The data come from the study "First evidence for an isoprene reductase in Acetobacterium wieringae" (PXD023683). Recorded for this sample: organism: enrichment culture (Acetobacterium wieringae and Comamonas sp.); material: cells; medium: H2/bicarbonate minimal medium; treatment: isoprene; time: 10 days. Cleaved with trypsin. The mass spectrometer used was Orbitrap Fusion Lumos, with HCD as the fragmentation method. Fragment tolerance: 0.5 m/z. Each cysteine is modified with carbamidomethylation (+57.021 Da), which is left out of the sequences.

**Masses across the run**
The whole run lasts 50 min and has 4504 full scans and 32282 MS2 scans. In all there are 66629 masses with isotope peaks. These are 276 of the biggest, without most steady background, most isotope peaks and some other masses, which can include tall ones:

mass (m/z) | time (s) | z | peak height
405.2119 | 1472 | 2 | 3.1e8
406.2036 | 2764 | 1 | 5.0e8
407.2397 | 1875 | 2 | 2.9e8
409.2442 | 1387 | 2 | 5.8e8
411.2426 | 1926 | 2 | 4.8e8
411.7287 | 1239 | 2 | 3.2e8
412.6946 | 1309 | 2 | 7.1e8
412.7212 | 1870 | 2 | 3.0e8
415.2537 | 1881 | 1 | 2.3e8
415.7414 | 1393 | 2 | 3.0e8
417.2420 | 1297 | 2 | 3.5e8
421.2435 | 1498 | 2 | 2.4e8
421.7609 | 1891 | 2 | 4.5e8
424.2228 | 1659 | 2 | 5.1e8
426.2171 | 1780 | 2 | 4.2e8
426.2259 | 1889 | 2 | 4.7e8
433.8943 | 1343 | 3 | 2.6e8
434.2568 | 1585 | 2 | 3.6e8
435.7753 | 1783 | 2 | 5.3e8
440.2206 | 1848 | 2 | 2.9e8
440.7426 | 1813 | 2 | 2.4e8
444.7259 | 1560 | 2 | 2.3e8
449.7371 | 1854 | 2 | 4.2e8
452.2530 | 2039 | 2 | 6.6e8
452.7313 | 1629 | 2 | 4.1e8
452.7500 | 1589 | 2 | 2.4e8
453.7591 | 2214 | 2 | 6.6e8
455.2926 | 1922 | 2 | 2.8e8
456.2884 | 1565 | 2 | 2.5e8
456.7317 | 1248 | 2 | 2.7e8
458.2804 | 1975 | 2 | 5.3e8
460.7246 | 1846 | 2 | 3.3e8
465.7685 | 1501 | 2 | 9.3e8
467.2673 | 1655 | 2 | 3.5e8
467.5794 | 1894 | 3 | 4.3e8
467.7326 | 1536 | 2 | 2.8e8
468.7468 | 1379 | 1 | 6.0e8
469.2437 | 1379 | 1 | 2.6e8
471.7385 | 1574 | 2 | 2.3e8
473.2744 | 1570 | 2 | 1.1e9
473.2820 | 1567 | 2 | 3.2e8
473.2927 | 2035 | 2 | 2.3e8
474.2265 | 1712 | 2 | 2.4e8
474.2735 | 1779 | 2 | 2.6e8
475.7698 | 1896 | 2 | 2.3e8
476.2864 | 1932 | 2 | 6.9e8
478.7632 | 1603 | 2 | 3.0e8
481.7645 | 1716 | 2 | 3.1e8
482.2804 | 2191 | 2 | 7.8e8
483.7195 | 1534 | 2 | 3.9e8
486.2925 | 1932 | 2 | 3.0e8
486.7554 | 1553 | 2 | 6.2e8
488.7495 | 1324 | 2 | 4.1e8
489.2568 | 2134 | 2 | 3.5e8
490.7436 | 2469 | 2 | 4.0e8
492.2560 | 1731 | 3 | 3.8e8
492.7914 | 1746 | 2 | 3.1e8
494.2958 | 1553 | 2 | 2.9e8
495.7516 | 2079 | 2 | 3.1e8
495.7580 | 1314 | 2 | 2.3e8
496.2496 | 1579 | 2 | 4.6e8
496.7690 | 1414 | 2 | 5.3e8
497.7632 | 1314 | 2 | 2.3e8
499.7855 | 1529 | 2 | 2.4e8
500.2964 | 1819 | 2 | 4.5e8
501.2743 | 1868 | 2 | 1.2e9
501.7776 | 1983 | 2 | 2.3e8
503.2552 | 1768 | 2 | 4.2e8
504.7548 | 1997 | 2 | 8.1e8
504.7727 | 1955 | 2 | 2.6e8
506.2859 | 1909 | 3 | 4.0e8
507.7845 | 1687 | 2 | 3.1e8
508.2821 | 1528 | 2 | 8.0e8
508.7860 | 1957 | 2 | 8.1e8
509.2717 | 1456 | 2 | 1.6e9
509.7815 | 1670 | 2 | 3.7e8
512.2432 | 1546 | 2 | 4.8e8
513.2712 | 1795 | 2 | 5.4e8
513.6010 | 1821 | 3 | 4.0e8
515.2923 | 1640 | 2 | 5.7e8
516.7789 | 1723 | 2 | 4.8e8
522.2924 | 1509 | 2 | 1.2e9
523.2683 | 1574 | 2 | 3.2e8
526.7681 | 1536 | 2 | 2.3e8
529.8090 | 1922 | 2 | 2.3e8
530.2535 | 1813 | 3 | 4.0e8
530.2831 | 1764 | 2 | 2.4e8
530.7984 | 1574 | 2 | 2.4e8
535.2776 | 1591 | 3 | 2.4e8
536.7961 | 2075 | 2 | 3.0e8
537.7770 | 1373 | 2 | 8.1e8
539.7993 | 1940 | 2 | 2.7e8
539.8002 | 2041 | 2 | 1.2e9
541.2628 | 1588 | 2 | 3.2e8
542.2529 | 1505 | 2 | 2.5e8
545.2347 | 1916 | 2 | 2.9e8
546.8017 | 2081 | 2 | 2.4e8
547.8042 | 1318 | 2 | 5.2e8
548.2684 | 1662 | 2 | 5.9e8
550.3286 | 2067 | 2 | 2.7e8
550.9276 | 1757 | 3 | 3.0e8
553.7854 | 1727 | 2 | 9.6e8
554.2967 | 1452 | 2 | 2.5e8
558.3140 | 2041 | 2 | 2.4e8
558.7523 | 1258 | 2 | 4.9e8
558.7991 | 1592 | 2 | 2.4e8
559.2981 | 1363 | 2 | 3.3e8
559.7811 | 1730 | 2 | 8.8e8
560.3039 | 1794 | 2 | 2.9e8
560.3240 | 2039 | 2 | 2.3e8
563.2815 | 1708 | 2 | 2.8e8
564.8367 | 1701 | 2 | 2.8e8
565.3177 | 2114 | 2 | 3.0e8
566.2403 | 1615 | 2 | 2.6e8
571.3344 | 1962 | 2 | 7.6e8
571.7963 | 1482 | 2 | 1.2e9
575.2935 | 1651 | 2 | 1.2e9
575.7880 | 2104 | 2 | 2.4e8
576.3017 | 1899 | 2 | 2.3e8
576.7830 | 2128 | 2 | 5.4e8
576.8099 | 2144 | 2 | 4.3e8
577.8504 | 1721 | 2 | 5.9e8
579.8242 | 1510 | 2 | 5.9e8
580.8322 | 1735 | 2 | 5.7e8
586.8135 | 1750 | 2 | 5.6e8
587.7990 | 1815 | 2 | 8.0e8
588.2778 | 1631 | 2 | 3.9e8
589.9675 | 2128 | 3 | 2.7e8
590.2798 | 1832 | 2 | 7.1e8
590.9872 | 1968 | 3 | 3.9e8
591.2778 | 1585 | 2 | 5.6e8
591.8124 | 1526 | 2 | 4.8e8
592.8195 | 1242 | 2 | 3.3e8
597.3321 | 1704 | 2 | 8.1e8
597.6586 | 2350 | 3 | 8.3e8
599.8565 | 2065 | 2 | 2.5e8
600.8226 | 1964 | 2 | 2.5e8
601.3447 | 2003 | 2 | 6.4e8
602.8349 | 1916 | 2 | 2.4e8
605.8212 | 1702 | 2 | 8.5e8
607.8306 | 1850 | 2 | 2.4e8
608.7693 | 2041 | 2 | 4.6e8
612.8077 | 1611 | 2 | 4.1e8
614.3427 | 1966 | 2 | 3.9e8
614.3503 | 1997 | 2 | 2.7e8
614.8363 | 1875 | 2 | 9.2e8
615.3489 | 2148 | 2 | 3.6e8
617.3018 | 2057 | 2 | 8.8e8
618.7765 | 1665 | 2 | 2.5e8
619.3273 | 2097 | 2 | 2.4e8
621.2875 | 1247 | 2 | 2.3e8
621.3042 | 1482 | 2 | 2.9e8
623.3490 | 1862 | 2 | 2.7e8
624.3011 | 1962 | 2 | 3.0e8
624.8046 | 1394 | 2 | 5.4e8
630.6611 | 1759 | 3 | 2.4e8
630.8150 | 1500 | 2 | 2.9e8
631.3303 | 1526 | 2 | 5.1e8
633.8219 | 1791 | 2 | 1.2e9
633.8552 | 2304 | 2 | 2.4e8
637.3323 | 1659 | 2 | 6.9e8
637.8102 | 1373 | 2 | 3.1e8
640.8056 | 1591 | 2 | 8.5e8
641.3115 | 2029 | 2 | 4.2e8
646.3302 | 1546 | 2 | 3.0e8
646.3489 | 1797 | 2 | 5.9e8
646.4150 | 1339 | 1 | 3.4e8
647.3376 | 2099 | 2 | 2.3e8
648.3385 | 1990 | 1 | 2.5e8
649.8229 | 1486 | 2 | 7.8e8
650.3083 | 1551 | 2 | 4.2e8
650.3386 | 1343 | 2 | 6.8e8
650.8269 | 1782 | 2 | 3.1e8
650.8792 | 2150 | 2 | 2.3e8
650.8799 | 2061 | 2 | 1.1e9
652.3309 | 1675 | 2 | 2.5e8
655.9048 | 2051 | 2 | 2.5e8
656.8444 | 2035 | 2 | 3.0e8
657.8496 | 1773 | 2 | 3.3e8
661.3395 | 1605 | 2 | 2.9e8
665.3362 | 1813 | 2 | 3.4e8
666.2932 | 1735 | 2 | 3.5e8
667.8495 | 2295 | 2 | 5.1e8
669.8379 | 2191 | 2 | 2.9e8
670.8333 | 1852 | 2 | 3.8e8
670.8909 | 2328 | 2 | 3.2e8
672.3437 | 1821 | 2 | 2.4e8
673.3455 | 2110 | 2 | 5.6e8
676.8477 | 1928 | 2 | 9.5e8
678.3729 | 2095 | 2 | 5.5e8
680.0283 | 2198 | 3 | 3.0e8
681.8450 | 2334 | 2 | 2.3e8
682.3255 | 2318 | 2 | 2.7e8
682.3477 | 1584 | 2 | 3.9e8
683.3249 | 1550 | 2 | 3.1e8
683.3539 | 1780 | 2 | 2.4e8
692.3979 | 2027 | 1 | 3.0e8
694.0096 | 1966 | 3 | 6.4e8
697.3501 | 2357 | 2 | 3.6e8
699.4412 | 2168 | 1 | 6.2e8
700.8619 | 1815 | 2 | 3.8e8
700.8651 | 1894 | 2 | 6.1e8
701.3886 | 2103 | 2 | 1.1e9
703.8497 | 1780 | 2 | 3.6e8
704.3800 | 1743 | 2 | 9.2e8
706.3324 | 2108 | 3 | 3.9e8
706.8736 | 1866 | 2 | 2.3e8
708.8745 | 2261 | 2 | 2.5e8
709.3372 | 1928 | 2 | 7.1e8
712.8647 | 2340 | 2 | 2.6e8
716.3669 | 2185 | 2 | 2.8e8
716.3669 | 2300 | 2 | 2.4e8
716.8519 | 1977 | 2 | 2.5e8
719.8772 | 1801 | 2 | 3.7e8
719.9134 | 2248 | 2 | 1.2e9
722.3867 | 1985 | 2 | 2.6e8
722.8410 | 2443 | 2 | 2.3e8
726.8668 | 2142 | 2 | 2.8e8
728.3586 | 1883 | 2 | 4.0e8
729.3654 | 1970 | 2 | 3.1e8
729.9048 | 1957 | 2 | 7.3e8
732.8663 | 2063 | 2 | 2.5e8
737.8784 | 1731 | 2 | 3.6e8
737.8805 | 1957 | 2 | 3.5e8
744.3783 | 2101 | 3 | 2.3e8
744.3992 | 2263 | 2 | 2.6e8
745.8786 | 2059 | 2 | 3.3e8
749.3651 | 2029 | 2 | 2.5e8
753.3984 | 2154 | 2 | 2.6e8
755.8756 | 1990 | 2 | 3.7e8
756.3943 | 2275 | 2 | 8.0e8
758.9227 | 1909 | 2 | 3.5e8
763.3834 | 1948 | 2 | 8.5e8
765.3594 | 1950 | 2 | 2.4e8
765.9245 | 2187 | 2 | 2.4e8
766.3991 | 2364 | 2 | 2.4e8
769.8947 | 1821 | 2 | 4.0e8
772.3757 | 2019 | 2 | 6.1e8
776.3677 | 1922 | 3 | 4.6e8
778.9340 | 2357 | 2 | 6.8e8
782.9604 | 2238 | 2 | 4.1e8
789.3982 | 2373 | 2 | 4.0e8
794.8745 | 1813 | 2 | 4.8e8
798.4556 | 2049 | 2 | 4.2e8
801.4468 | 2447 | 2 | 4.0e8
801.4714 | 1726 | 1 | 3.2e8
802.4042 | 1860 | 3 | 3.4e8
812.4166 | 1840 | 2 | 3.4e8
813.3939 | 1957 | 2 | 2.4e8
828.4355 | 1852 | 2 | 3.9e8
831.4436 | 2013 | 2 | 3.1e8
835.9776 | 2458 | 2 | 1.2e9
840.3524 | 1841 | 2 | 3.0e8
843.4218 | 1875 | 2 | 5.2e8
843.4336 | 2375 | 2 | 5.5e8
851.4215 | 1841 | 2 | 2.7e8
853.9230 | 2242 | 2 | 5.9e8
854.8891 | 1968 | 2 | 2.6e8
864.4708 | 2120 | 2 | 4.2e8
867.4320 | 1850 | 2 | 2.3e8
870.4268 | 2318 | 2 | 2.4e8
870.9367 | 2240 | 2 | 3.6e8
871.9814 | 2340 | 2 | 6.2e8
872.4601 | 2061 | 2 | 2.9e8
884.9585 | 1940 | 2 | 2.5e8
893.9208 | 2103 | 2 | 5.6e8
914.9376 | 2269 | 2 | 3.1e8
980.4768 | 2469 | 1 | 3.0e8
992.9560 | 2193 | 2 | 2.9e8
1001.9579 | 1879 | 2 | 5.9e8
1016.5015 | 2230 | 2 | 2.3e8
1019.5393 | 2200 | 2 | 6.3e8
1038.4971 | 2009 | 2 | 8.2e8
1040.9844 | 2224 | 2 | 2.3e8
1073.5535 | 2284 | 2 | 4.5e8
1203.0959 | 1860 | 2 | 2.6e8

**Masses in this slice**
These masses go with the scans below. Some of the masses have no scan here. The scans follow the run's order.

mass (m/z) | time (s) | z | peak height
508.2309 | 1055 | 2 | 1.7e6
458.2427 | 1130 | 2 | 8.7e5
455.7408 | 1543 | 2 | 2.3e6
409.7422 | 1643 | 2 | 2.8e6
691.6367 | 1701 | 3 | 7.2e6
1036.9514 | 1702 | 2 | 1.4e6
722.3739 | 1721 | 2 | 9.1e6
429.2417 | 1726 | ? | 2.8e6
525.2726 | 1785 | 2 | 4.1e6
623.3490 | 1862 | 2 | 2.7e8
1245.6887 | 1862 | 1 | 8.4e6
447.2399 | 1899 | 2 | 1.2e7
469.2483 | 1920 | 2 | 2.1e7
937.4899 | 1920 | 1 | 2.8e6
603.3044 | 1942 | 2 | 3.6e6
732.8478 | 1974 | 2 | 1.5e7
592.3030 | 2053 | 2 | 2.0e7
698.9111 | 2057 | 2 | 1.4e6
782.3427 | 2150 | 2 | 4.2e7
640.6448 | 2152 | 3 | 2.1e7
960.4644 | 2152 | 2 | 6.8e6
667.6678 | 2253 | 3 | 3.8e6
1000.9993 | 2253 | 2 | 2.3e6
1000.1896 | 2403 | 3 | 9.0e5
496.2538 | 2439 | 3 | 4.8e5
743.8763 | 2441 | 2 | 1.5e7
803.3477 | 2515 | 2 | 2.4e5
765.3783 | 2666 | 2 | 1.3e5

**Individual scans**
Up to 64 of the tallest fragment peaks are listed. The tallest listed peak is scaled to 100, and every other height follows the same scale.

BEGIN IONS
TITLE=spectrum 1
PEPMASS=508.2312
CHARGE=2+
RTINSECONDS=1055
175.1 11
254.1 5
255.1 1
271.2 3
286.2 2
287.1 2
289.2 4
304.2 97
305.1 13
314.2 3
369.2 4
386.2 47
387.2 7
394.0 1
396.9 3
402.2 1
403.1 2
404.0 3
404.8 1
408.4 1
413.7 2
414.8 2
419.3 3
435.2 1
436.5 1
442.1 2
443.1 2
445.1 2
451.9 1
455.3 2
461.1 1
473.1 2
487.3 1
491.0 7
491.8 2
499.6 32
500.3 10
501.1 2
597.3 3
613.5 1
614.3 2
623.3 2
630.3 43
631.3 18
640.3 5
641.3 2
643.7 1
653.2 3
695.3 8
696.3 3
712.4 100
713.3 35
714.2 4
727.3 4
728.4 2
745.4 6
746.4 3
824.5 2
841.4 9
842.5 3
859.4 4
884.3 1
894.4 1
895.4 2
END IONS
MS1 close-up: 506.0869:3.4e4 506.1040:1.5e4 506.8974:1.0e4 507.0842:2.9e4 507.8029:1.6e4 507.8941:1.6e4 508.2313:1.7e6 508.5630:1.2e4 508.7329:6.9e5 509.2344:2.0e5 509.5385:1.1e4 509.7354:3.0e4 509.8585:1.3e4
Top candidate: NRDPNDER
Match probability: 0.99
Other possibilities: none found
Fragment matches:
- 712.4: b6
- 304.2: y2
- 386.2: b3
- 630.3: y5
- 713.3: b6 isotope
- 499.6: precursor-H2O^2
- 631.3: y5 isotope
- 175.1: y1
- 841.4: b7
- 695.3: b6-NH3
- 387.2: b3 isotope
- 745.4: y6
- 254.1: b2-NH3
- 369.2: b3-NH3
- 727.3: y6-H2O
- 696.3: b6-NH3 isotope
- 597.3: b5
- 271.2: b2
- 746.4: y6 isotope
- 842.5: b7 isotope
- 419.3: y3
- 287.1: y2-NH3

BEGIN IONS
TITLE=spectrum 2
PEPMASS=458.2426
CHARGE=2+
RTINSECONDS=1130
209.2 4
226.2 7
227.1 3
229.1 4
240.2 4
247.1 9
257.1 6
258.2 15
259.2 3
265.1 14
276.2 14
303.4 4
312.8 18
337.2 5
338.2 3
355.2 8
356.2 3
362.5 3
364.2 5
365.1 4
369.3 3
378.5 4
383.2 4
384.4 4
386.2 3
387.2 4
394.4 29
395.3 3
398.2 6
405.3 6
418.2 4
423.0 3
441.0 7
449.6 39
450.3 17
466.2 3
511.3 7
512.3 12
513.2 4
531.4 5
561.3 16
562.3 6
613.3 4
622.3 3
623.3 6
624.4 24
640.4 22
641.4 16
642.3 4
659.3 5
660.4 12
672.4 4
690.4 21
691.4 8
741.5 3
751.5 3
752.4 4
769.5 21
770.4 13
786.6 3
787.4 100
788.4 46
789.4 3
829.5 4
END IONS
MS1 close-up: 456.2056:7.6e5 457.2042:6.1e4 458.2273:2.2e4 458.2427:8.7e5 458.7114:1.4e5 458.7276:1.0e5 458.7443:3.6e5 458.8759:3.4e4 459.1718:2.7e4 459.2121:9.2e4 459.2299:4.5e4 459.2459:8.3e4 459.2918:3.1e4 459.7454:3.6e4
Top candidate: KPEGVEEK
Match probability: 0.99
Other possibilities: none found
Fragment matches:
- 787.4: y7
- 788.4: y7 isotope
- 449.6: precursor-H2O^2
- 394.4: y7^2 or b4-H2O
- 640.4: b6
- 769.5: b7
- 690.4: y6
- 561.3: y5
- 258.2: y2-H2O
- 276.2: y2
- 355.2: b3
- 691.4: y6 isotope
- 511.3: b5
- 226.2: b2
- 562.3: y5 isotope
- 405.3: y3
- 623.3: b6-NH3
- 337.2: b3-H2O
- 752.4: b7-NH3
- 387.2: y3-H2O
- 209.2: b2-NH3
- 672.4: y6-H2O
- 622.3: b6-H2O
- 751.5: b7-H2O

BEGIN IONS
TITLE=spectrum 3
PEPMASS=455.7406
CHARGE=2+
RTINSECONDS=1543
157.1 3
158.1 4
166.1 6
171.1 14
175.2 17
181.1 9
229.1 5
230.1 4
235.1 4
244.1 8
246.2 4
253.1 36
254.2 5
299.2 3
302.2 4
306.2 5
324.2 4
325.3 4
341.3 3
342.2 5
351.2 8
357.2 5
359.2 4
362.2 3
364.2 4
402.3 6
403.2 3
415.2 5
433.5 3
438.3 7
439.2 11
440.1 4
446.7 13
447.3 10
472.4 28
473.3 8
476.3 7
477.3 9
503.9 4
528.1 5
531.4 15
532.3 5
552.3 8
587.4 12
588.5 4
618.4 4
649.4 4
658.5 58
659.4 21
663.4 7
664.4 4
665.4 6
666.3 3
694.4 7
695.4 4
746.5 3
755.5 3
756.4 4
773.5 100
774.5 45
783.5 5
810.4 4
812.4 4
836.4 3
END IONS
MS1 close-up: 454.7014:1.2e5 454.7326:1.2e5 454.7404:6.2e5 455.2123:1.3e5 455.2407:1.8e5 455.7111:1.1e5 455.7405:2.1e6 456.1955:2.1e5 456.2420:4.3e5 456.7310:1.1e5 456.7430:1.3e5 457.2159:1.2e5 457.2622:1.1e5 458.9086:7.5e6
Top candidate: HDADLLAR
Match probability: 0.99
Other possibilities: none found
Fragment matches:
- 773.5: y7
- 658.5: y6
- 774.5: y7 isotope
- 253.1: b2
- 472.4: y4
- 659.4: y6 isotope
- 175.2: y1
- 446.7: precursor-H2O^2
- 587.4: y5
- 439.2: b4
- 473.3: y4 isotope
- 552.3: b5
- 665.4: b6
- 306.2: b3-H2O
- 229.1: y2-NH3
- 359.2: y3
- 246.2: y2
- 588.5: y5 isotope
- 235.1: b2-H2O
- 756.4: y7-NH3
- 324.2: b3
- 440.1: b4 isotope
- 755.5: y7-H2O
- 341.3: y3-H2O

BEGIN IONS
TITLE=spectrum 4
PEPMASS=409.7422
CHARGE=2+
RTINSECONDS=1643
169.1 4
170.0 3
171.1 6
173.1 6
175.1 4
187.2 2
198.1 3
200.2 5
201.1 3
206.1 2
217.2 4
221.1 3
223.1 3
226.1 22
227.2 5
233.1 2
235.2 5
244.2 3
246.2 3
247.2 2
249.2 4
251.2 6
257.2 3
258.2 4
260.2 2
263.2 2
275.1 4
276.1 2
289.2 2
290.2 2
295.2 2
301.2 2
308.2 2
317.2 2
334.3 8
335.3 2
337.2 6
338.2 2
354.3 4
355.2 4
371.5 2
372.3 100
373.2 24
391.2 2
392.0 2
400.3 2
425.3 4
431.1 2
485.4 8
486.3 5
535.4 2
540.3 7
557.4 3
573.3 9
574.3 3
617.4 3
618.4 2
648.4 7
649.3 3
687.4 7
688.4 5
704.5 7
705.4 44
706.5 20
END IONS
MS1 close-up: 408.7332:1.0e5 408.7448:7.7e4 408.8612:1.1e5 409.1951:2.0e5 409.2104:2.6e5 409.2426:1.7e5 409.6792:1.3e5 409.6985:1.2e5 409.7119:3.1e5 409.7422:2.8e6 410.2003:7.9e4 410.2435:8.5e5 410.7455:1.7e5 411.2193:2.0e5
Top candidate: IGYIPQK
Match probability: 0.98
Other possibilities: none found
Fragment matches:
- 372.3: y3
- 705.4: y6
- 373.2: y3 isotope
- 706.5: y6 isotope
- 485.4: y4
- 334.3: b3
- 648.4: y5
- 171.1: b2
- 354.3: y3-H2O
- 275.1: y2
- 258.2: y2-NH3
- 257.2: y2-H2O
- 649.3: y5 isotope

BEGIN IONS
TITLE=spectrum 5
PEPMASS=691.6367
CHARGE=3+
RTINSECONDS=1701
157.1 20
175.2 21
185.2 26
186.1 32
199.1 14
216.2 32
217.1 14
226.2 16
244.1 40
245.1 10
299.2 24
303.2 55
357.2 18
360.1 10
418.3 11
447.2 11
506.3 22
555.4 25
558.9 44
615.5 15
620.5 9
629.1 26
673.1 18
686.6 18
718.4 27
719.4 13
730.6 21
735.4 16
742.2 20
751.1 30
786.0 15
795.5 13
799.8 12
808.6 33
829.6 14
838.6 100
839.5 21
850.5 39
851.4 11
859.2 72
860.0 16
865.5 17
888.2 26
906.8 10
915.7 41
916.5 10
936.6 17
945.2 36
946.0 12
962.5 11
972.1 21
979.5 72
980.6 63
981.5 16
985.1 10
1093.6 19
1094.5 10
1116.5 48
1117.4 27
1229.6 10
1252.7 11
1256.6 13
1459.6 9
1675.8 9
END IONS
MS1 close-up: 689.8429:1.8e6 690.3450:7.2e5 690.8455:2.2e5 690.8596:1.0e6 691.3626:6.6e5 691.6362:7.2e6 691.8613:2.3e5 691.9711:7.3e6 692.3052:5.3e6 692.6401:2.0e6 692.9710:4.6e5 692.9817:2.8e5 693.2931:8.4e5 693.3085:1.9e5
Top candidate: NELTDEDYNNFYHDKR
Match probability: 0.99
Other possibilities: none found
Fragment matches:
- 859.2: y13^2
- 979.5: y7
- 303.2: y2
- 915.7: y14^2
- 244.1: b2
- 808.6: y12^2
- 216.2: a2
- 751.1: y11^2 or b12-H2O^2
- 718.4: y5
- 629.1: y9^2
- 555.4: y4
- 175.2: y1
- 157.1: y1-H2O
- 1093.6: y8
- 686.6: y10^2
- 357.2: b3
- 865.5: y6
- 226.2: b2-H2O
- 1256.6: y9
- 719.4: y5 isotope
- 418.3: y3
- 962.5: y7-NH3 or b8-H2O

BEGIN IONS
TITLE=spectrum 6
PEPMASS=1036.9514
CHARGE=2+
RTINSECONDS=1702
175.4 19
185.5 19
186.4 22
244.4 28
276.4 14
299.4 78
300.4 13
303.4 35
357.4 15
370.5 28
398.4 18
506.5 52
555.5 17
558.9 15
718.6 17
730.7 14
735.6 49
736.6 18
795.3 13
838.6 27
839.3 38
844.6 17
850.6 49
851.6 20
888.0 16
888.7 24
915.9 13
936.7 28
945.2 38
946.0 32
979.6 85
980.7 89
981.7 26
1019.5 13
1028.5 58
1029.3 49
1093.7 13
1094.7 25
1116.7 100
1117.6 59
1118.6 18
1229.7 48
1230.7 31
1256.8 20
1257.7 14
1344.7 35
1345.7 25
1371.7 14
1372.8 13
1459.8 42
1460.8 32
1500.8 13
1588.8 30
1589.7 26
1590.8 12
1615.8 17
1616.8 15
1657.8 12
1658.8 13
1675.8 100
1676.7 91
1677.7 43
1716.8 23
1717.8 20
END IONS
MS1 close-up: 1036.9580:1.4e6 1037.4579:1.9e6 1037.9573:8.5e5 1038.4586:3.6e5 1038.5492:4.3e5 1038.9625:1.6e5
Same neutral mass as scan 5, at another charge and at about the same time. The peaks in common include that scan's y1, y2, y4, y5, y7, y8, y9 and y14^2.
Top candidate: NELTDEDYNNFYHDKR
Match probability: 0.99
Other possibilities: none found
Fragment matches:
- 980.7: b8
- 979.6: y7
- 303.4: y2
- 244.4: b2
- 981.7: b8 isotope
- 1094.7: b9
- 1716.8: y13
- 1717.8: y13 isotope
- 1256.8: y9
- 175.4: y1
- 718.6: y5
- 1615.8: y12
- 555.5: y4
- 357.4: b3
- 1616.8: y12 isotope
- 1371.7: y10
- 1257.7: y9 isotope
- 915.9: y14^2
- 1372.8: y10 isotope
- 1093.7: y8
- 1500.8: y11 or b12-H2O

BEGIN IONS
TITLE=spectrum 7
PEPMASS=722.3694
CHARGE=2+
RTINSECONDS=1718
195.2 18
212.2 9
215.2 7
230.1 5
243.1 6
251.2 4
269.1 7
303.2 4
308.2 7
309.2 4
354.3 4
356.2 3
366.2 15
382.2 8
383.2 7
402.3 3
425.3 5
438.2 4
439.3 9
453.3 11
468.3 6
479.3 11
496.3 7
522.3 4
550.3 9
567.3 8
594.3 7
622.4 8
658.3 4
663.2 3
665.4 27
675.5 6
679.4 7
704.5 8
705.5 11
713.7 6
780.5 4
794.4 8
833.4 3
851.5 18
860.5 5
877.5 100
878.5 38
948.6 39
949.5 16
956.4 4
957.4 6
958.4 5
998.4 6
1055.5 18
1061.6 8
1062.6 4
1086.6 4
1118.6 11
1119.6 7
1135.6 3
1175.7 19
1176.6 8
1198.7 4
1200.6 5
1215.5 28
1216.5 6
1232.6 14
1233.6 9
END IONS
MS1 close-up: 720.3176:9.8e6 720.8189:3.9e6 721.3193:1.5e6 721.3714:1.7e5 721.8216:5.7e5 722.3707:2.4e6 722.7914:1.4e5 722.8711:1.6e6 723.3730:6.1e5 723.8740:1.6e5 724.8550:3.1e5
Top candidate: NPGGGLAPTGGYVAGR
Match probability: 0.99
Other possibilities: none found
Fragment matches:
- 877.5: y9
- 948.6: y10
- 878.5: y9 isotope
- 665.4: y15^2
- 1175.7: y13
- 851.5: a11
- 195.2: b2-NH3
- 949.5: y10 isotope
- 366.2: b5-NH3
- 1232.6: y14
- 1118.6: y12
- 479.3: b6-NH3
- 550.3: b7-NH3
- 212.2: b2
- 1233.6: y14 isotope
- 439.3: y9^2
- 1061.6: y11
- 1176.6: y13 isotope
- 622.4: y6
- 794.4: a10
- 567.3: b7
- 269.1: b3
- 496.3: b6
- 308.2: b4-H2O
- 215.2: y2-NH3
- 679.4: y7
- 383.2: b5
- 1119.6: y12 isotope
- 468.3: a6
- 860.5: y9-NH3
- 780.5: y8
- 251.2: b3-H2O
- 303.2: y3
- 1062.6: y11 isotope
- 402.3: y4

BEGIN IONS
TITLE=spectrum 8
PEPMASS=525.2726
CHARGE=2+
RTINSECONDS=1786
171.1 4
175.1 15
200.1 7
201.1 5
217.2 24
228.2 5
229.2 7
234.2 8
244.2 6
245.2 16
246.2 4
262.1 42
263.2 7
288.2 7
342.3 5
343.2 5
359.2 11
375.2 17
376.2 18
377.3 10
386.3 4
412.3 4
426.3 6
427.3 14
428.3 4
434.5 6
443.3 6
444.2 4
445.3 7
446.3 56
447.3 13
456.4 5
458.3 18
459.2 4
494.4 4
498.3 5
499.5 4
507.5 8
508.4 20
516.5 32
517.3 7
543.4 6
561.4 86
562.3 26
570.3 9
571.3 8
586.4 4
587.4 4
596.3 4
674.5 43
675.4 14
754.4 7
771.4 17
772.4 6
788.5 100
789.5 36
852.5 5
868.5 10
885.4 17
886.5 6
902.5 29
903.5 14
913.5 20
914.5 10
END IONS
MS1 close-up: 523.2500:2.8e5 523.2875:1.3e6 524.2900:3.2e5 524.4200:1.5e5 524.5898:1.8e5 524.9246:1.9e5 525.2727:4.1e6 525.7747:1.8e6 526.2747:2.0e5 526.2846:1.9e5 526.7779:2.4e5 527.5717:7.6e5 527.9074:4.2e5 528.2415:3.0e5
Top candidate: FNNLDASLR
Match probability: 0.99
Other possibilities: none found
Fragment matches:
- 788.5: y7
- 561.4: y5
- 446.3: y4
- 674.5: y6
- 262.1: b2
- 789.5: y7 isotope
- 516.5: precursor-H2O^2
- 902.5: y8
- 562.3: y5 isotope
- 376.2: b3
- 375.2: y3
- 771.4: y7-NH3
- 885.4: y8-NH3
- 245.2: b2-NH3
- 175.1: y1
- 903.5: y8 isotope
- 447.3: y4 isotope
- 359.2: b3-NH3
- 234.2: a2
- 288.2: y2
- 886.5: y8-NH3 isotope
- 772.4: y7-NH3 isotope
- 543.4: y5-H2O
- 244.2: b2-H2O
- 586.4: b5-H2O

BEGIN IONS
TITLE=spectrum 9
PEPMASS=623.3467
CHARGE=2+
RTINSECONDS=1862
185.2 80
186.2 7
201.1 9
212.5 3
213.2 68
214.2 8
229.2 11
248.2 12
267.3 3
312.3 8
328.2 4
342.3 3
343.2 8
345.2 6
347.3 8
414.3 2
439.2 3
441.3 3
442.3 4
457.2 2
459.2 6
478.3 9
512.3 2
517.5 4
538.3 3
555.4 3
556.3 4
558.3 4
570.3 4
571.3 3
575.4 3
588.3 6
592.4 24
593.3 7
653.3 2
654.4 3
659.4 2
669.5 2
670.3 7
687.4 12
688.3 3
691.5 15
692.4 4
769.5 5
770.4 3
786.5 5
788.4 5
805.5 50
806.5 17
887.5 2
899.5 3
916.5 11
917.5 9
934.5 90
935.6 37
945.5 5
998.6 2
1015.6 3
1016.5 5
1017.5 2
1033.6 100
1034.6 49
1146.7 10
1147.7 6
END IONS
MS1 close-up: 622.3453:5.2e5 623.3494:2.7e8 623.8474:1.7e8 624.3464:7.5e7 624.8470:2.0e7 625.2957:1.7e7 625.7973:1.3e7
Top candidate: VLVENVNMVTK
Match probability: 0.99
Other possibilities: none found
Fragment matches:
- 1033.6: y9
- 934.5: y8
- 185.2: a2
- 213.2: b2
- 805.5: y7
- 1034.6: y9 isotope
- 935.6: y8 isotope
- 592.4: y5
- 806.5: y7 isotope
- 691.5: y6
- 248.2: y2
- 916.5: y8-H2O
- 1146.7: y10
- 478.3: y4
- 312.3: b3
- 347.3: y3
- 593.3: y5 isotope
- 1147.7: y10 isotope
- 1016.5: y9-NH3
- 788.4: y7-NH3
- 692.4: y6 isotope
- 517.5: y9^2
- 555.4: b5
- 654.4: b6
- 899.5: b8
- 538.3: b5-NH3
- 441.3: b4
- 575.4: y5-NH3
- 1015.6: y9-H2O
- 998.6: b9
- 1017.5: y9-NH3 isotope

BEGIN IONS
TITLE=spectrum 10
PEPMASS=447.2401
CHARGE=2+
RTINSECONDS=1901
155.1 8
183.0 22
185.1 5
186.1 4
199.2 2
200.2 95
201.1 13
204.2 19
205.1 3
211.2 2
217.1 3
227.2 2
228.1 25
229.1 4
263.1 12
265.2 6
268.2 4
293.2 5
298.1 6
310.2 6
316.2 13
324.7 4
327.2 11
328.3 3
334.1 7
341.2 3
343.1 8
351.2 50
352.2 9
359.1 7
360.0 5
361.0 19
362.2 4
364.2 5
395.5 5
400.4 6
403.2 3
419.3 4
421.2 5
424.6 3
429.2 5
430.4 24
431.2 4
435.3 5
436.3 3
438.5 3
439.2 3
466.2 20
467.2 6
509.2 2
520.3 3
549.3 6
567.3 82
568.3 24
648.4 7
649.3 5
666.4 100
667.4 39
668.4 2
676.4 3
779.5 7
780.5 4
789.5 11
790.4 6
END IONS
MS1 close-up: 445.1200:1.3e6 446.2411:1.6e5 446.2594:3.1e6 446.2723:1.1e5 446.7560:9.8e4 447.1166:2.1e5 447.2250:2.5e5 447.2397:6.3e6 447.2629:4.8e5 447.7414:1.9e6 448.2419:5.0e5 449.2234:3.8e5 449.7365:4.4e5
Top candidate: NLVTDFGK
Match probability: 0.99
Other possibilities: none found
Fragment matches:
- 666.4: y6
- 200.2: a2
- 567.3: y5
- 351.2: y3
- 667.4: y6 isotope
- 228.1: b2
- 568.3: y5 isotope
- 466.2: y4
- 204.2: y2
- 327.2: b3
- 352.2: y3 isotope
- 648.4: y6-H2O
- 779.5: y7
- 549.3: y5-H2O
- 467.2: y4 isotope
- 310.2: b3-NH3
- 780.5: y7 isotope
- 211.2: b2-NH3

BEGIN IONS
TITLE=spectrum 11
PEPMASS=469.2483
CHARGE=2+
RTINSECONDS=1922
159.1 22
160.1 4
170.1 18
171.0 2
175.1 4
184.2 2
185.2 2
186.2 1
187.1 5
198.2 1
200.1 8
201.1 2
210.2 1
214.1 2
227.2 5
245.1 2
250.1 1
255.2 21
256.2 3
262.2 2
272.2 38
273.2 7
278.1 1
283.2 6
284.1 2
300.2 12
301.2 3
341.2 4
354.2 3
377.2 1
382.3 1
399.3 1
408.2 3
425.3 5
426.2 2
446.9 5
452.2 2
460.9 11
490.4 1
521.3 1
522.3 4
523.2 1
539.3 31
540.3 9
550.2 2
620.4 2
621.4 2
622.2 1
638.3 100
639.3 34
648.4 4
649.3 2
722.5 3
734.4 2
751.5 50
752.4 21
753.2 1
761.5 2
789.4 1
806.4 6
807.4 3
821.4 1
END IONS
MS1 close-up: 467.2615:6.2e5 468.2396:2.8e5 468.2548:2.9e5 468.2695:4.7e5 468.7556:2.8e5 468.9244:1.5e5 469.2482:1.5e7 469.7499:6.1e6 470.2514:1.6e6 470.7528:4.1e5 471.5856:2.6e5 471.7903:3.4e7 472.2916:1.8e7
Top candidate: WLVNYSR
Match probability: 0.99
Other possibilities: none found
Fragment matches:
- 638.3: y5
- 751.5: y6
- 272.2: a2
- 639.3: y5 isotope
- 539.3: y4
- 752.4: y6 isotope
- 300.2: b2
- 540.3: y4 isotope
- 283.2: b2-NH3
- 425.3: y3
- 175.1: y1
- 522.3: y4-NH3
- 648.4: a5
- 408.2: y3-NH3
- 621.4: y5-NH3
- 262.2: y2
- 734.4: y6-NH3
- 426.2: y3 isotope
- 523.2: y4-NH3 isotope

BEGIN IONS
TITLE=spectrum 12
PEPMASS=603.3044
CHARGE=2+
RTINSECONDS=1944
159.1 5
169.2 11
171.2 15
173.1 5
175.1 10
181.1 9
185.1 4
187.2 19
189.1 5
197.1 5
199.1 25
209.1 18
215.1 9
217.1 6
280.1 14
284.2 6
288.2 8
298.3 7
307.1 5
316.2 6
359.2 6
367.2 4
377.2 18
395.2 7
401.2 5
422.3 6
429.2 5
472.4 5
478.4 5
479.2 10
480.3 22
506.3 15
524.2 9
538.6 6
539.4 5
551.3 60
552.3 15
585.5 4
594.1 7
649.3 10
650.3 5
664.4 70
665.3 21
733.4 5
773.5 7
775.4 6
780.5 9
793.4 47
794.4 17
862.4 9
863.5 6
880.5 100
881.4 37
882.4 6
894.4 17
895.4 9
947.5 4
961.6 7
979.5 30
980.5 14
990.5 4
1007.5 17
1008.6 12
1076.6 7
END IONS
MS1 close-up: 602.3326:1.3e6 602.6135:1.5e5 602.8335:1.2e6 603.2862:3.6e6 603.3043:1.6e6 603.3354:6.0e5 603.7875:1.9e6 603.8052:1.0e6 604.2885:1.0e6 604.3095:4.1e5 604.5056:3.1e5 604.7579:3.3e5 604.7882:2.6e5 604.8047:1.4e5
Top candidate: VVINMGLGDCK
Match probability: 0.95
Other possibilities: none found
Fragment matches:
- 199.1: b2
- 1007.5: y9
- 894.4: y8
- 171.2: a2
- 1008.6: y9 isotope
- 649.3: y6
- 479.2: y4
- 780.5: y7
- 895.4: y8 isotope
- 181.1: b2-H2O
- 422.3: y3
- 307.1: y2
- 650.3: y6 isotope
- 990.5: y9-NH3

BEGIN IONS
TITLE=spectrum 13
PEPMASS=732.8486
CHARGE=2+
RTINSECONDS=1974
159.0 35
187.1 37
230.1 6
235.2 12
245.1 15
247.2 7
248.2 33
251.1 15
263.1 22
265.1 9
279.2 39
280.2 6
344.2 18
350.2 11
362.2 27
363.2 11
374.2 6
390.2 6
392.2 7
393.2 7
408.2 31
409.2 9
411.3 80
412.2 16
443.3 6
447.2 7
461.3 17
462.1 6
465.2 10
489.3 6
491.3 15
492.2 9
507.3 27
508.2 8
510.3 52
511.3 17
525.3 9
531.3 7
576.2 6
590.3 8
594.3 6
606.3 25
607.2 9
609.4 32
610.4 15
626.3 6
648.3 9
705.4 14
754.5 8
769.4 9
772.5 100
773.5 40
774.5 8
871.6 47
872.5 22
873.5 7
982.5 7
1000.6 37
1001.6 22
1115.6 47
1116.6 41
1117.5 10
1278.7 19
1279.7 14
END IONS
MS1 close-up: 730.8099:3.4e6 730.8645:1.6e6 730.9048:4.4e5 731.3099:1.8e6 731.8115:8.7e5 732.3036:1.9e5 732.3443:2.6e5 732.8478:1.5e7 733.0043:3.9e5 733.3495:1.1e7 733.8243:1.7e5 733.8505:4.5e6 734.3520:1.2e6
Top candidate: GEYDEVYVVYTK
Match probability: 0.99
Other possibilities: none found
Fragment matches:
- 772.5: y6
- 411.3: y3
- 510.3: y4
- 1115.6: y9
- 871.6: y7
- 1116.6: y9 isotope
- 773.5: y6 isotope
- 187.1: b2
- 1000.6: y8
- 159.0: a2
- 248.2: y2
- 609.4: y5
- 1001.6: y8 isotope
- 872.5: y7 isotope
- 1278.7: y10
- 511.3: y4 isotope
- 412.2: y3 isotope
- 610.4: y5 isotope
- 1279.7: y10 isotope
- 350.2: b3
- 465.2: b4
- 754.5: y6-H2O
- 982.5: y8-H2O
- 447.2: b4-H2O
- 230.1: y2-H2O
- 576.2: b5-H2O
- 594.3: b5

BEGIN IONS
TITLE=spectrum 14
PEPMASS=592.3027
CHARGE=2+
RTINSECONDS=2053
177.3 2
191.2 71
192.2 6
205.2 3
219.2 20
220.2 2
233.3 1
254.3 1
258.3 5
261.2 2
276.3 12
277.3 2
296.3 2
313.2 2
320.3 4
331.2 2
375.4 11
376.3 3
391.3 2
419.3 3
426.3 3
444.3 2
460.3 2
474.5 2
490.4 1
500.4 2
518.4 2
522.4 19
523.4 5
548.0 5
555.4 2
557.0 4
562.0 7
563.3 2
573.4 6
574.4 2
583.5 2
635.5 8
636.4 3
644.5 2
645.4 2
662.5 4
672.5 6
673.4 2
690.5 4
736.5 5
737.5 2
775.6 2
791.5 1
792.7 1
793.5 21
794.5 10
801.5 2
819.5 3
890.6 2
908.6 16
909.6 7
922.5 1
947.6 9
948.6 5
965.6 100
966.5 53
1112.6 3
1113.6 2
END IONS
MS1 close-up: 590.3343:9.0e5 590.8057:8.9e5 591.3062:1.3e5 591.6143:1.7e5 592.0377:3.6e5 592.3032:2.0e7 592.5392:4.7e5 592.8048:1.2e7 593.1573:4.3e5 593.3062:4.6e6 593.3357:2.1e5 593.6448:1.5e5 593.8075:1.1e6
Top candidate: AFGDGTIFVEK
Match probability: 0.99
Other possibilities: none found
Fragment matches:
- 965.6: y9
- 191.2: a2
- 966.5: y9 isotope
- 793.5: y7
- 219.2: b2
- 522.4: y4
- 908.6: y8 or b9
- 276.3: y2 or b3
- 375.4: y3
- 794.5: y7 isotope
- 947.6: y9-H2O
- 635.5: y5
- 736.5: y6
- 523.4: y4 isotope
- 557.0: y10^2
- 662.5: b7
- 1112.6: y10
- 376.3: y3 isotope
- 636.4: y5 isotope
- 391.3: b4
- 583.5: precursor-H2O^2
- 1113.6: y10 isotope
- 737.5: y6 isotope

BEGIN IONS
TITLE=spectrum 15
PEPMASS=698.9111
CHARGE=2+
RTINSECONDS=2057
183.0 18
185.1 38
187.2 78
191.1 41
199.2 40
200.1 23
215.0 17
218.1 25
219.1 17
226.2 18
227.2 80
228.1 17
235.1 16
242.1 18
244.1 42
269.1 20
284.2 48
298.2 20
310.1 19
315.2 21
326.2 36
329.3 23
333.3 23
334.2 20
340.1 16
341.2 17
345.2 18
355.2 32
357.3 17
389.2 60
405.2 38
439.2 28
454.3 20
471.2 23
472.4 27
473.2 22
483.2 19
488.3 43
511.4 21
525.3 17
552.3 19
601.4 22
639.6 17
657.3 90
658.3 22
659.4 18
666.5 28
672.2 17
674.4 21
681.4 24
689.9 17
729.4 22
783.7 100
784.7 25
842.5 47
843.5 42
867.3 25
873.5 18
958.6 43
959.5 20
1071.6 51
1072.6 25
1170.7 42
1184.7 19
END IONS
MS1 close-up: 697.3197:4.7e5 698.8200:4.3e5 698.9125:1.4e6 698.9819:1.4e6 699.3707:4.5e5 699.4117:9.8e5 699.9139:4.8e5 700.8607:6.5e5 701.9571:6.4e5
Top candidate: ILVLDNGAIVGQGK
Match probability: 0.99
Other possibilities: none found
Fragment matches:
- 227.2: b2
- 389.2: y4
- 1071.6: y11
- 488.3: y5
- 958.6: y10
- 843.5: y9
- 1170.7: y12
- 199.2: a2
- 326.2: b3
- 439.2: b4
- 1072.6: y11 isotope
- 471.2: y5-NH3
- 601.4: y6
- 729.4: y8
- 315.2: y3-NH3
- 959.5: y10 isotope
- 298.2: a3
- 689.9: precursor-H2O^2

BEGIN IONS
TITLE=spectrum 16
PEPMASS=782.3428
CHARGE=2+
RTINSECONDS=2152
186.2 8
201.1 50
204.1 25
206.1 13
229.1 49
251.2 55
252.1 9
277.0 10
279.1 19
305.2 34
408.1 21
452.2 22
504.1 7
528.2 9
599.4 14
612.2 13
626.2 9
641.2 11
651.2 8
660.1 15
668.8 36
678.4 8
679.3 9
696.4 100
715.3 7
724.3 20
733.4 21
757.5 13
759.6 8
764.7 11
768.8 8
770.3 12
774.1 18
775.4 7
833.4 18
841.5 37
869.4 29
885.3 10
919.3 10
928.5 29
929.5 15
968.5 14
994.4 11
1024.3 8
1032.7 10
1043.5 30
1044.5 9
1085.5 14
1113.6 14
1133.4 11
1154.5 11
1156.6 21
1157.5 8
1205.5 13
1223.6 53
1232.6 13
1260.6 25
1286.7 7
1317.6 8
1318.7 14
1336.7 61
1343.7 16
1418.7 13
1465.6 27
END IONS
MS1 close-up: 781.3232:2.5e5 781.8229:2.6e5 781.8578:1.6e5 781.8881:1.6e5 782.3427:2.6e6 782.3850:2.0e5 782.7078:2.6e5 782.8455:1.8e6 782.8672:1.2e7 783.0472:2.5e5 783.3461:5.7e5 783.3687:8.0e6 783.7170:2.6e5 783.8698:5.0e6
Top candidate: MFELDGNYDNFAK
Match probability: 0.99
Other possibilities: none found
Fragment matches:
- 251.2: a2
- 201.1: y2-NH3
- 1043.5: y9
- 928.5: y8
- 1156.6: y10
- 408.1: b3
- 279.1: b2
- 929.5: y8 isotope
- 1085.5: b9
- 757.5: y6
- 1044.5: y9 isotope
- 1157.5: y10 isotope

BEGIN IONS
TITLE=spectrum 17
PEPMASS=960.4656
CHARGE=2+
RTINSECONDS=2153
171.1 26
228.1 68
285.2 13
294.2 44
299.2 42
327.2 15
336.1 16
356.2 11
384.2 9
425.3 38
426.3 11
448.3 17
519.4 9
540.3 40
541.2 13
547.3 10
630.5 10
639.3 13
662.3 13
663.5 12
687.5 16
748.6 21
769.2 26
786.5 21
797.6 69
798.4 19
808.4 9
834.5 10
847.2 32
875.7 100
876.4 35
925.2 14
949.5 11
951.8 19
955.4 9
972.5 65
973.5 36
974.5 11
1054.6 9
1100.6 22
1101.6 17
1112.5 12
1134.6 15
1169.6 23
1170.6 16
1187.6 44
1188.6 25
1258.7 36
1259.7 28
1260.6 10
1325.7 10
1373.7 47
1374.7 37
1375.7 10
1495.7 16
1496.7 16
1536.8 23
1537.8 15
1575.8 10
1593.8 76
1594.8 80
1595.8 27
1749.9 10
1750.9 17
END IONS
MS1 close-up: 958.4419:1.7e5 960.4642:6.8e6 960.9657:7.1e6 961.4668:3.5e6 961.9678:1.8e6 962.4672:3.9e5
Top candidate: AVGVGYDASKGEFVDMFK
Match probability: 0.99
Other possibilities: none found
Fragment matches:
- 875.7: y16^2
- 1594.8: y14 isotope
- 1593.8: y14
- 797.6: y14^2
- 228.1: b3
- 972.5: y8
- 1373.7: y12
- 1187.6: y10
- 294.2: y2
- 299.2: a4
- 540.3: y4
- 425.3: y3
- 1374.7: y12 isotope
- 973.5: y8 isotope
- 1258.7: y11
- 847.2: y15^2
- 1259.7: y11 isotope
- 171.1: b2
- 1188.6: y10 isotope
- 1169.6: y10-H2O
- 1536.8: y13
- 1100.6: y9
- 748.6: b15^2
- 786.5: y6
- 951.8: precursor-H2O^2
- 1101.6: y9 isotope
- 687.5: y12^2
- 1495.7: b15
- 1496.7: b15 isotope
- 1134.6: b12
- 1537.8: y13 isotope
- 327.2: b4
- 925.2: y17^2
- 639.3: y5
- 662.3: b7
- 541.2: y4 isotope
- 426.3: y3 isotope
- 356.2: a5
- 1749.9: y16
- 547.3: b6
- 1575.8: y14-H2O
- 955.4: y8-NH3
- 519.4: a6
- 384.2: b5

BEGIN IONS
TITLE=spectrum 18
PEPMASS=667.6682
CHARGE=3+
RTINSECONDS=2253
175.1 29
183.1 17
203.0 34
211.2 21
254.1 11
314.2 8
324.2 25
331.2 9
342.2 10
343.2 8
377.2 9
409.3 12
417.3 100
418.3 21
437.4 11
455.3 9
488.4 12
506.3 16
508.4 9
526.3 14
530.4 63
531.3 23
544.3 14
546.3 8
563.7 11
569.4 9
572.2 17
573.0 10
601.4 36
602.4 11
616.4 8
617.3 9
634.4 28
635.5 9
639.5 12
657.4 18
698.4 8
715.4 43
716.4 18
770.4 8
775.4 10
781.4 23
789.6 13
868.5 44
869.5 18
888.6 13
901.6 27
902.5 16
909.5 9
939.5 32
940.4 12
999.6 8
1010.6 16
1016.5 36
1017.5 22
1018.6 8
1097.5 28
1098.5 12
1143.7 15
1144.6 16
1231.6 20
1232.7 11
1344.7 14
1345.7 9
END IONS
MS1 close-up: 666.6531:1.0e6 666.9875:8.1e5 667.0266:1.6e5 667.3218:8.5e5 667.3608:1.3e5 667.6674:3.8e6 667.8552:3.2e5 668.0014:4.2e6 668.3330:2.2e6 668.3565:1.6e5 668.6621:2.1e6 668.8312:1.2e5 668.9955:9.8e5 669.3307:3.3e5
Top candidate: AMMPIILSQDGENAIGNAR
Match probability: 0.99
Other possibilities: none found
Fragment matches:
- 417.3: y4
- 530.4: y5
- 715.4: y7
- 601.4: y6
- 1016.5: y10
- 203.0: b2
- 175.1: y1
- 901.6: y9
- 531.3: y5 isotope
- 1017.5: y10 isotope
- 418.3: y4 isotope
- 1231.6: y12
- 716.4: y7 isotope
- 657.4: b6
- 1144.6: y11
- 902.5: y9 isotope
- 1344.7: y13
- 544.3: b5
- 526.3: b5-H2O
- 639.5: b6-H2O
- 1232.7: y12 isotope
- 602.4: y6 isotope
- 342.2: y3-H2O
- 1345.7: y13 isotope
- 698.4: y7-NH3
- 770.4: b7
- 999.6: y10-NH3
- 616.4: y12^2

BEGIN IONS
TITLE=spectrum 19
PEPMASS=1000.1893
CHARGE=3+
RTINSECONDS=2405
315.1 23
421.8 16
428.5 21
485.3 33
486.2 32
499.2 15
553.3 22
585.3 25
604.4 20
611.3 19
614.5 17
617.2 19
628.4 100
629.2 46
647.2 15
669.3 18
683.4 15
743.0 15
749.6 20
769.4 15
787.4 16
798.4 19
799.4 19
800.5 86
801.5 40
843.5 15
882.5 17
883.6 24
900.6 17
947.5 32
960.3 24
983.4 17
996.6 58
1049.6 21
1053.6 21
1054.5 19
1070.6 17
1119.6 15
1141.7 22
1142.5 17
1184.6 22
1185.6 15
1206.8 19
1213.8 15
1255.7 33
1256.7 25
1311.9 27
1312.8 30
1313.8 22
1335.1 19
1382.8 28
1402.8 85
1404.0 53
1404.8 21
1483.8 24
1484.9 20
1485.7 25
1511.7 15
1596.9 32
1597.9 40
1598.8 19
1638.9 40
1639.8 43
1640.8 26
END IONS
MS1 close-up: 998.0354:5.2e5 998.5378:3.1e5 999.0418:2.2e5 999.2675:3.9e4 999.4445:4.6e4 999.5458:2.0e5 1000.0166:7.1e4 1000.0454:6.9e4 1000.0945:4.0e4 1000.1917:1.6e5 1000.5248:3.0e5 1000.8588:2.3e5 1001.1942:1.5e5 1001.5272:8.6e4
Top candidate: HIAANEYTLGNAVEIPVSATFPVALGDTK
Match probability: 0.90
Other possibilities: none found
Fragment matches:
- 628.4: b12^2
- 800.5: y8
- 1402.8: y14
- 1404.0: y14 isotope
- 801.5: y8 isotope
- 1597.9: b15 isotope
- 1255.7: b12
- 1596.9: b15
- 947.5: y9
- 1256.7: b12 isotope
- 1483.8: b14
- 1184.6: b11
- 1053.6: b10-NH3
- 604.4: y6
- 749.6: y15-H2O^2
- 1484.9: b14 isotope
- 1206.8: y12
- 882.5: b8-H2O
- 900.6: b8
- 1070.6: b10
- 1185.6: b11 isotope
- 1119.6: y11

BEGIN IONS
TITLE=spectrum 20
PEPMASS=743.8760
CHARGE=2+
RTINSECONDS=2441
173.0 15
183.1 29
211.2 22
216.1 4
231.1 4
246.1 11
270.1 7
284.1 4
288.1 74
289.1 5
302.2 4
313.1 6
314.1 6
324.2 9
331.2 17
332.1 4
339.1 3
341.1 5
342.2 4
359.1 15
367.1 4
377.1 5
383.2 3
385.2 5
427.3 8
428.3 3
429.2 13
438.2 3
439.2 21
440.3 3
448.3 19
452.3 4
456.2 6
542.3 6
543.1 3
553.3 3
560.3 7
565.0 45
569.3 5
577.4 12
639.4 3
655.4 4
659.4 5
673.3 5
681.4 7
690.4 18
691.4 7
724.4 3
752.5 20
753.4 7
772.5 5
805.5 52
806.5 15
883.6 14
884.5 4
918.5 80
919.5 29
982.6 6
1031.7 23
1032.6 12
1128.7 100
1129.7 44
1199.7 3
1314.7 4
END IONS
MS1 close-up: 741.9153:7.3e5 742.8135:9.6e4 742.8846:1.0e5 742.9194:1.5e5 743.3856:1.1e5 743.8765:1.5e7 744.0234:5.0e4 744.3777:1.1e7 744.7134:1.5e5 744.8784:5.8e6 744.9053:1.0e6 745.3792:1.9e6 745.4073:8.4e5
Top candidate: GDDAPIIDIEAMVK
Match probability: 0.99
Other possibilities: none found
Fragment matches:
- 1128.7: y10
- 918.5: y8
- 288.1: b3
- 805.5: y7
- 565.0: y10^2
- 1129.7: y10 isotope
- 919.5: y8 isotope
- 1031.7: y9
- 439.2: b5-NH3
- 448.3: y4
- 690.4: y6
- 331.2: a4
- 806.5: y7 isotope
- 173.0: b2
- 359.1: b4
- 577.4: y5
- 1032.6: y9 isotope
- 246.1: y2
- 560.3: y5-NH3
- 691.4: y6 isotope
- 270.1: b3-H2O
- 456.2: b5
- 341.1: b4-H2O
- 377.1: y3
- 569.3: b6
- 1314.7: y12
- 440.3: b5-NH3 isotope
- 1199.7: y11
- 438.2: b5-H2O

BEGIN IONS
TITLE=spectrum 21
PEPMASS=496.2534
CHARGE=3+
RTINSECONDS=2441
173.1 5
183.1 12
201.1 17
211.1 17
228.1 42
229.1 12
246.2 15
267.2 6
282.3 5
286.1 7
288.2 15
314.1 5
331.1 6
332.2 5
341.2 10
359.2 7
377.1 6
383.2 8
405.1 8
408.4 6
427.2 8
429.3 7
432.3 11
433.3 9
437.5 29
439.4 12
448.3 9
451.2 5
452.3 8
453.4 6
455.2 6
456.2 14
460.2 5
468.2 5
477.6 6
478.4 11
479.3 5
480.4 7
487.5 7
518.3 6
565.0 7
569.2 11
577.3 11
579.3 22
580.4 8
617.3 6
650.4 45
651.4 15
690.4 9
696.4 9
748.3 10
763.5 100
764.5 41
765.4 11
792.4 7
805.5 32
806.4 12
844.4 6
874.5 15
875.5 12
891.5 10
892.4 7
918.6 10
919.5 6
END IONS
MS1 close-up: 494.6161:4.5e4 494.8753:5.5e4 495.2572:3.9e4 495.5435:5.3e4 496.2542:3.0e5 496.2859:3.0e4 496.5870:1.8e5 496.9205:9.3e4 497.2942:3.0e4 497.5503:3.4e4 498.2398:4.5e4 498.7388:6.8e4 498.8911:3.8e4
The same neutral mass as scan 20, at another charge and at about the same time. The peaks in common include scan 20's b6, y2, y4, y5, y6, y7, y8 and y10^2.
Top candidate: GDDAPIIDIEAMVK
Match probability: 0.99
Other possibilities: none found
Fragment matches:
- 228.1: y2-H2O
- 805.5: y7
- 288.2: b3
- 246.2: y2
- 456.2: b5
- 806.4: y7 isotope
- 569.2: b6
- 577.3: y5
- 341.2: b4-H2O
- 918.6: y8
- 690.4: y6
- 448.3: y4
- 565.0: y10^2
- 359.2: b4
- 919.5: y8 isotope
- 173.1: b2

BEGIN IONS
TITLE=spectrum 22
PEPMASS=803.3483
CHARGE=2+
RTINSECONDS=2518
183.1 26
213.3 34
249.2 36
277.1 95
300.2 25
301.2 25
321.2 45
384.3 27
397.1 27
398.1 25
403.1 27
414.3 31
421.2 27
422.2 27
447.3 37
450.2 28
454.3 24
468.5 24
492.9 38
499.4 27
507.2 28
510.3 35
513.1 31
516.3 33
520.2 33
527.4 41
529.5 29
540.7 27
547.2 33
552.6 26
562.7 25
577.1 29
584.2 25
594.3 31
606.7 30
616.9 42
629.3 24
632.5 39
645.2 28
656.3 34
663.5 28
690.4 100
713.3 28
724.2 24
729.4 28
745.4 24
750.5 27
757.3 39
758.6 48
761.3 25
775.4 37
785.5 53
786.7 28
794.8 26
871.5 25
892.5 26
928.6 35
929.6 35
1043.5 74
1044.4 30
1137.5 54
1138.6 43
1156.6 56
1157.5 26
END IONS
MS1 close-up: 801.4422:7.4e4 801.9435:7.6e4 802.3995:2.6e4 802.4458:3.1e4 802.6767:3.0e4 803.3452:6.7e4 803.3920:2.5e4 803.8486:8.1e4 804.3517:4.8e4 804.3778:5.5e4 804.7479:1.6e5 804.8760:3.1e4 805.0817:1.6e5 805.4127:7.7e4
Relative to scan 16, this peptide measures about 42.01 Da heavier. Shared peaks include scan 16's y6, y8, y9 and y10. Shifted by that mass: that scan's b2 to 321.2, b3 to 450.2.
Top candidate: (+42.01)-MFELDGNYDNFAK
Match probability: 0.99
Other possibilities: none found
Fragment matches:
- 1043.5: y9
- 1156.6: y10
- 321.2: b2
- 757.3: y6
- 928.6: y8
- 594.3: y5
- 1044.4: y9 isotope
- 450.2: b3
- 422.2: a3
- 1157.5: y10 isotope
- 871.5: y7

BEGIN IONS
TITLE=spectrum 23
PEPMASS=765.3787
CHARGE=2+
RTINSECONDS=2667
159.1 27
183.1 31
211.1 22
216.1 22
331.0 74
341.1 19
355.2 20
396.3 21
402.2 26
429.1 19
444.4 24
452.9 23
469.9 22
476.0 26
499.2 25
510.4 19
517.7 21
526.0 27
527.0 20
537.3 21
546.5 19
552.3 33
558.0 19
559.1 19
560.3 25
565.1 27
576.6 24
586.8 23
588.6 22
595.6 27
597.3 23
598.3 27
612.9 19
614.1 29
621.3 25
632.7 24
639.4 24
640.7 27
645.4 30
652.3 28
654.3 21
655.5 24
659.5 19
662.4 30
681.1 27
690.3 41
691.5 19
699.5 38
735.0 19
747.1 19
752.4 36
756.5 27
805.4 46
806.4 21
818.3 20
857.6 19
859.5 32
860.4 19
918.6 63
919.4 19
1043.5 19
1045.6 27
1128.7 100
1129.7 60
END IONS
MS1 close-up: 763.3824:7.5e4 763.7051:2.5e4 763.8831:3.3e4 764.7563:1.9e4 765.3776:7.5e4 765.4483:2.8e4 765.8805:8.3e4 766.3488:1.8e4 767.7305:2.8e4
Against scan 21, the neutral mass is about 43.00 Da heavier. Shared peaks include that scan's y6, y7 and y8. Shifted by that mass: that scan's b2 to 216.1, b3 to 331.0, b4 to 402.2, b5 to 499.2.
Top candidate: (+43.01)-GDDAPIIDIEAMVK
Match probability: 0.85
Other possibilities: none found
Fragment matches:
- 1128.7: y10
- 331.0: b3
- 918.6: y8
- 1129.7: y10 isotope
- 805.4: y7
- 690.3: y6
- 756.5: precursor-H2O^2
- 402.2: b4
- 560.3: y5-NH3
- 499.2: b5
- 216.1: b2
- 806.4: y7 isotope
- 919.4: y8 isotope

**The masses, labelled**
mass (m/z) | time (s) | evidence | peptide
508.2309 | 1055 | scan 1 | NRDPNDER
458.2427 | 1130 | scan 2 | KPEGVEEK
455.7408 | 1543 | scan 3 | HDADLLAR
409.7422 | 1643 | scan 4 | IGYIPQK
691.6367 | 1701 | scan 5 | NELTDEDYNNFYHDKR
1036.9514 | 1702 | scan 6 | NELTDEDYNNFYHDKR
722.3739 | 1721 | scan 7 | NPGGGLAPTGGYVAGR
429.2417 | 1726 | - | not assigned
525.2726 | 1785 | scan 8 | FNNLDASLR
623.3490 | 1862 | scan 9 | VLVENVNMVTK
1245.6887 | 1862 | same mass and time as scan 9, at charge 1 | VLVENVNMVTK
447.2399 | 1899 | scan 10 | NLVTDFGK
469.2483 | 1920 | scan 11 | WLVNYSR
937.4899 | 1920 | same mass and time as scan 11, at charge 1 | WLVNYSR
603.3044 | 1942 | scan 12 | VVINMGLGDCK
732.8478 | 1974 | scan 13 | GEYDEVYVVYTK
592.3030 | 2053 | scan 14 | AFGDGTIFVEK
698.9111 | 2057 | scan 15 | ILVLDNGAIVGQGK
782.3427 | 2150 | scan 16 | MFELDGNYDNFAK
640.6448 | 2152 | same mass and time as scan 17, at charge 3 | AVGVGYDASKGEFVDMFK
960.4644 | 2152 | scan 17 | AVGVGYDASKGEFVDMFK
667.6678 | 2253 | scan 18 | AMMPIILSQDGENAIGNAR
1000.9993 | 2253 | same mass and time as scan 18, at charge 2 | AMMPIILSQDGENAIGNAR
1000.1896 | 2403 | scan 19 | HIAANEYTLGNAVEIPVSATFPVALGDTK
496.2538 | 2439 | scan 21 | GDDAPIIDIEAMVK
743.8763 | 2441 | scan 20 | GDDAPIIDIEAMVK
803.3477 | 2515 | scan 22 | (+42.01)-MFELDGNYDNFAK
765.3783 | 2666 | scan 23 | (+43.01)-GDDAPIIDIEAMVK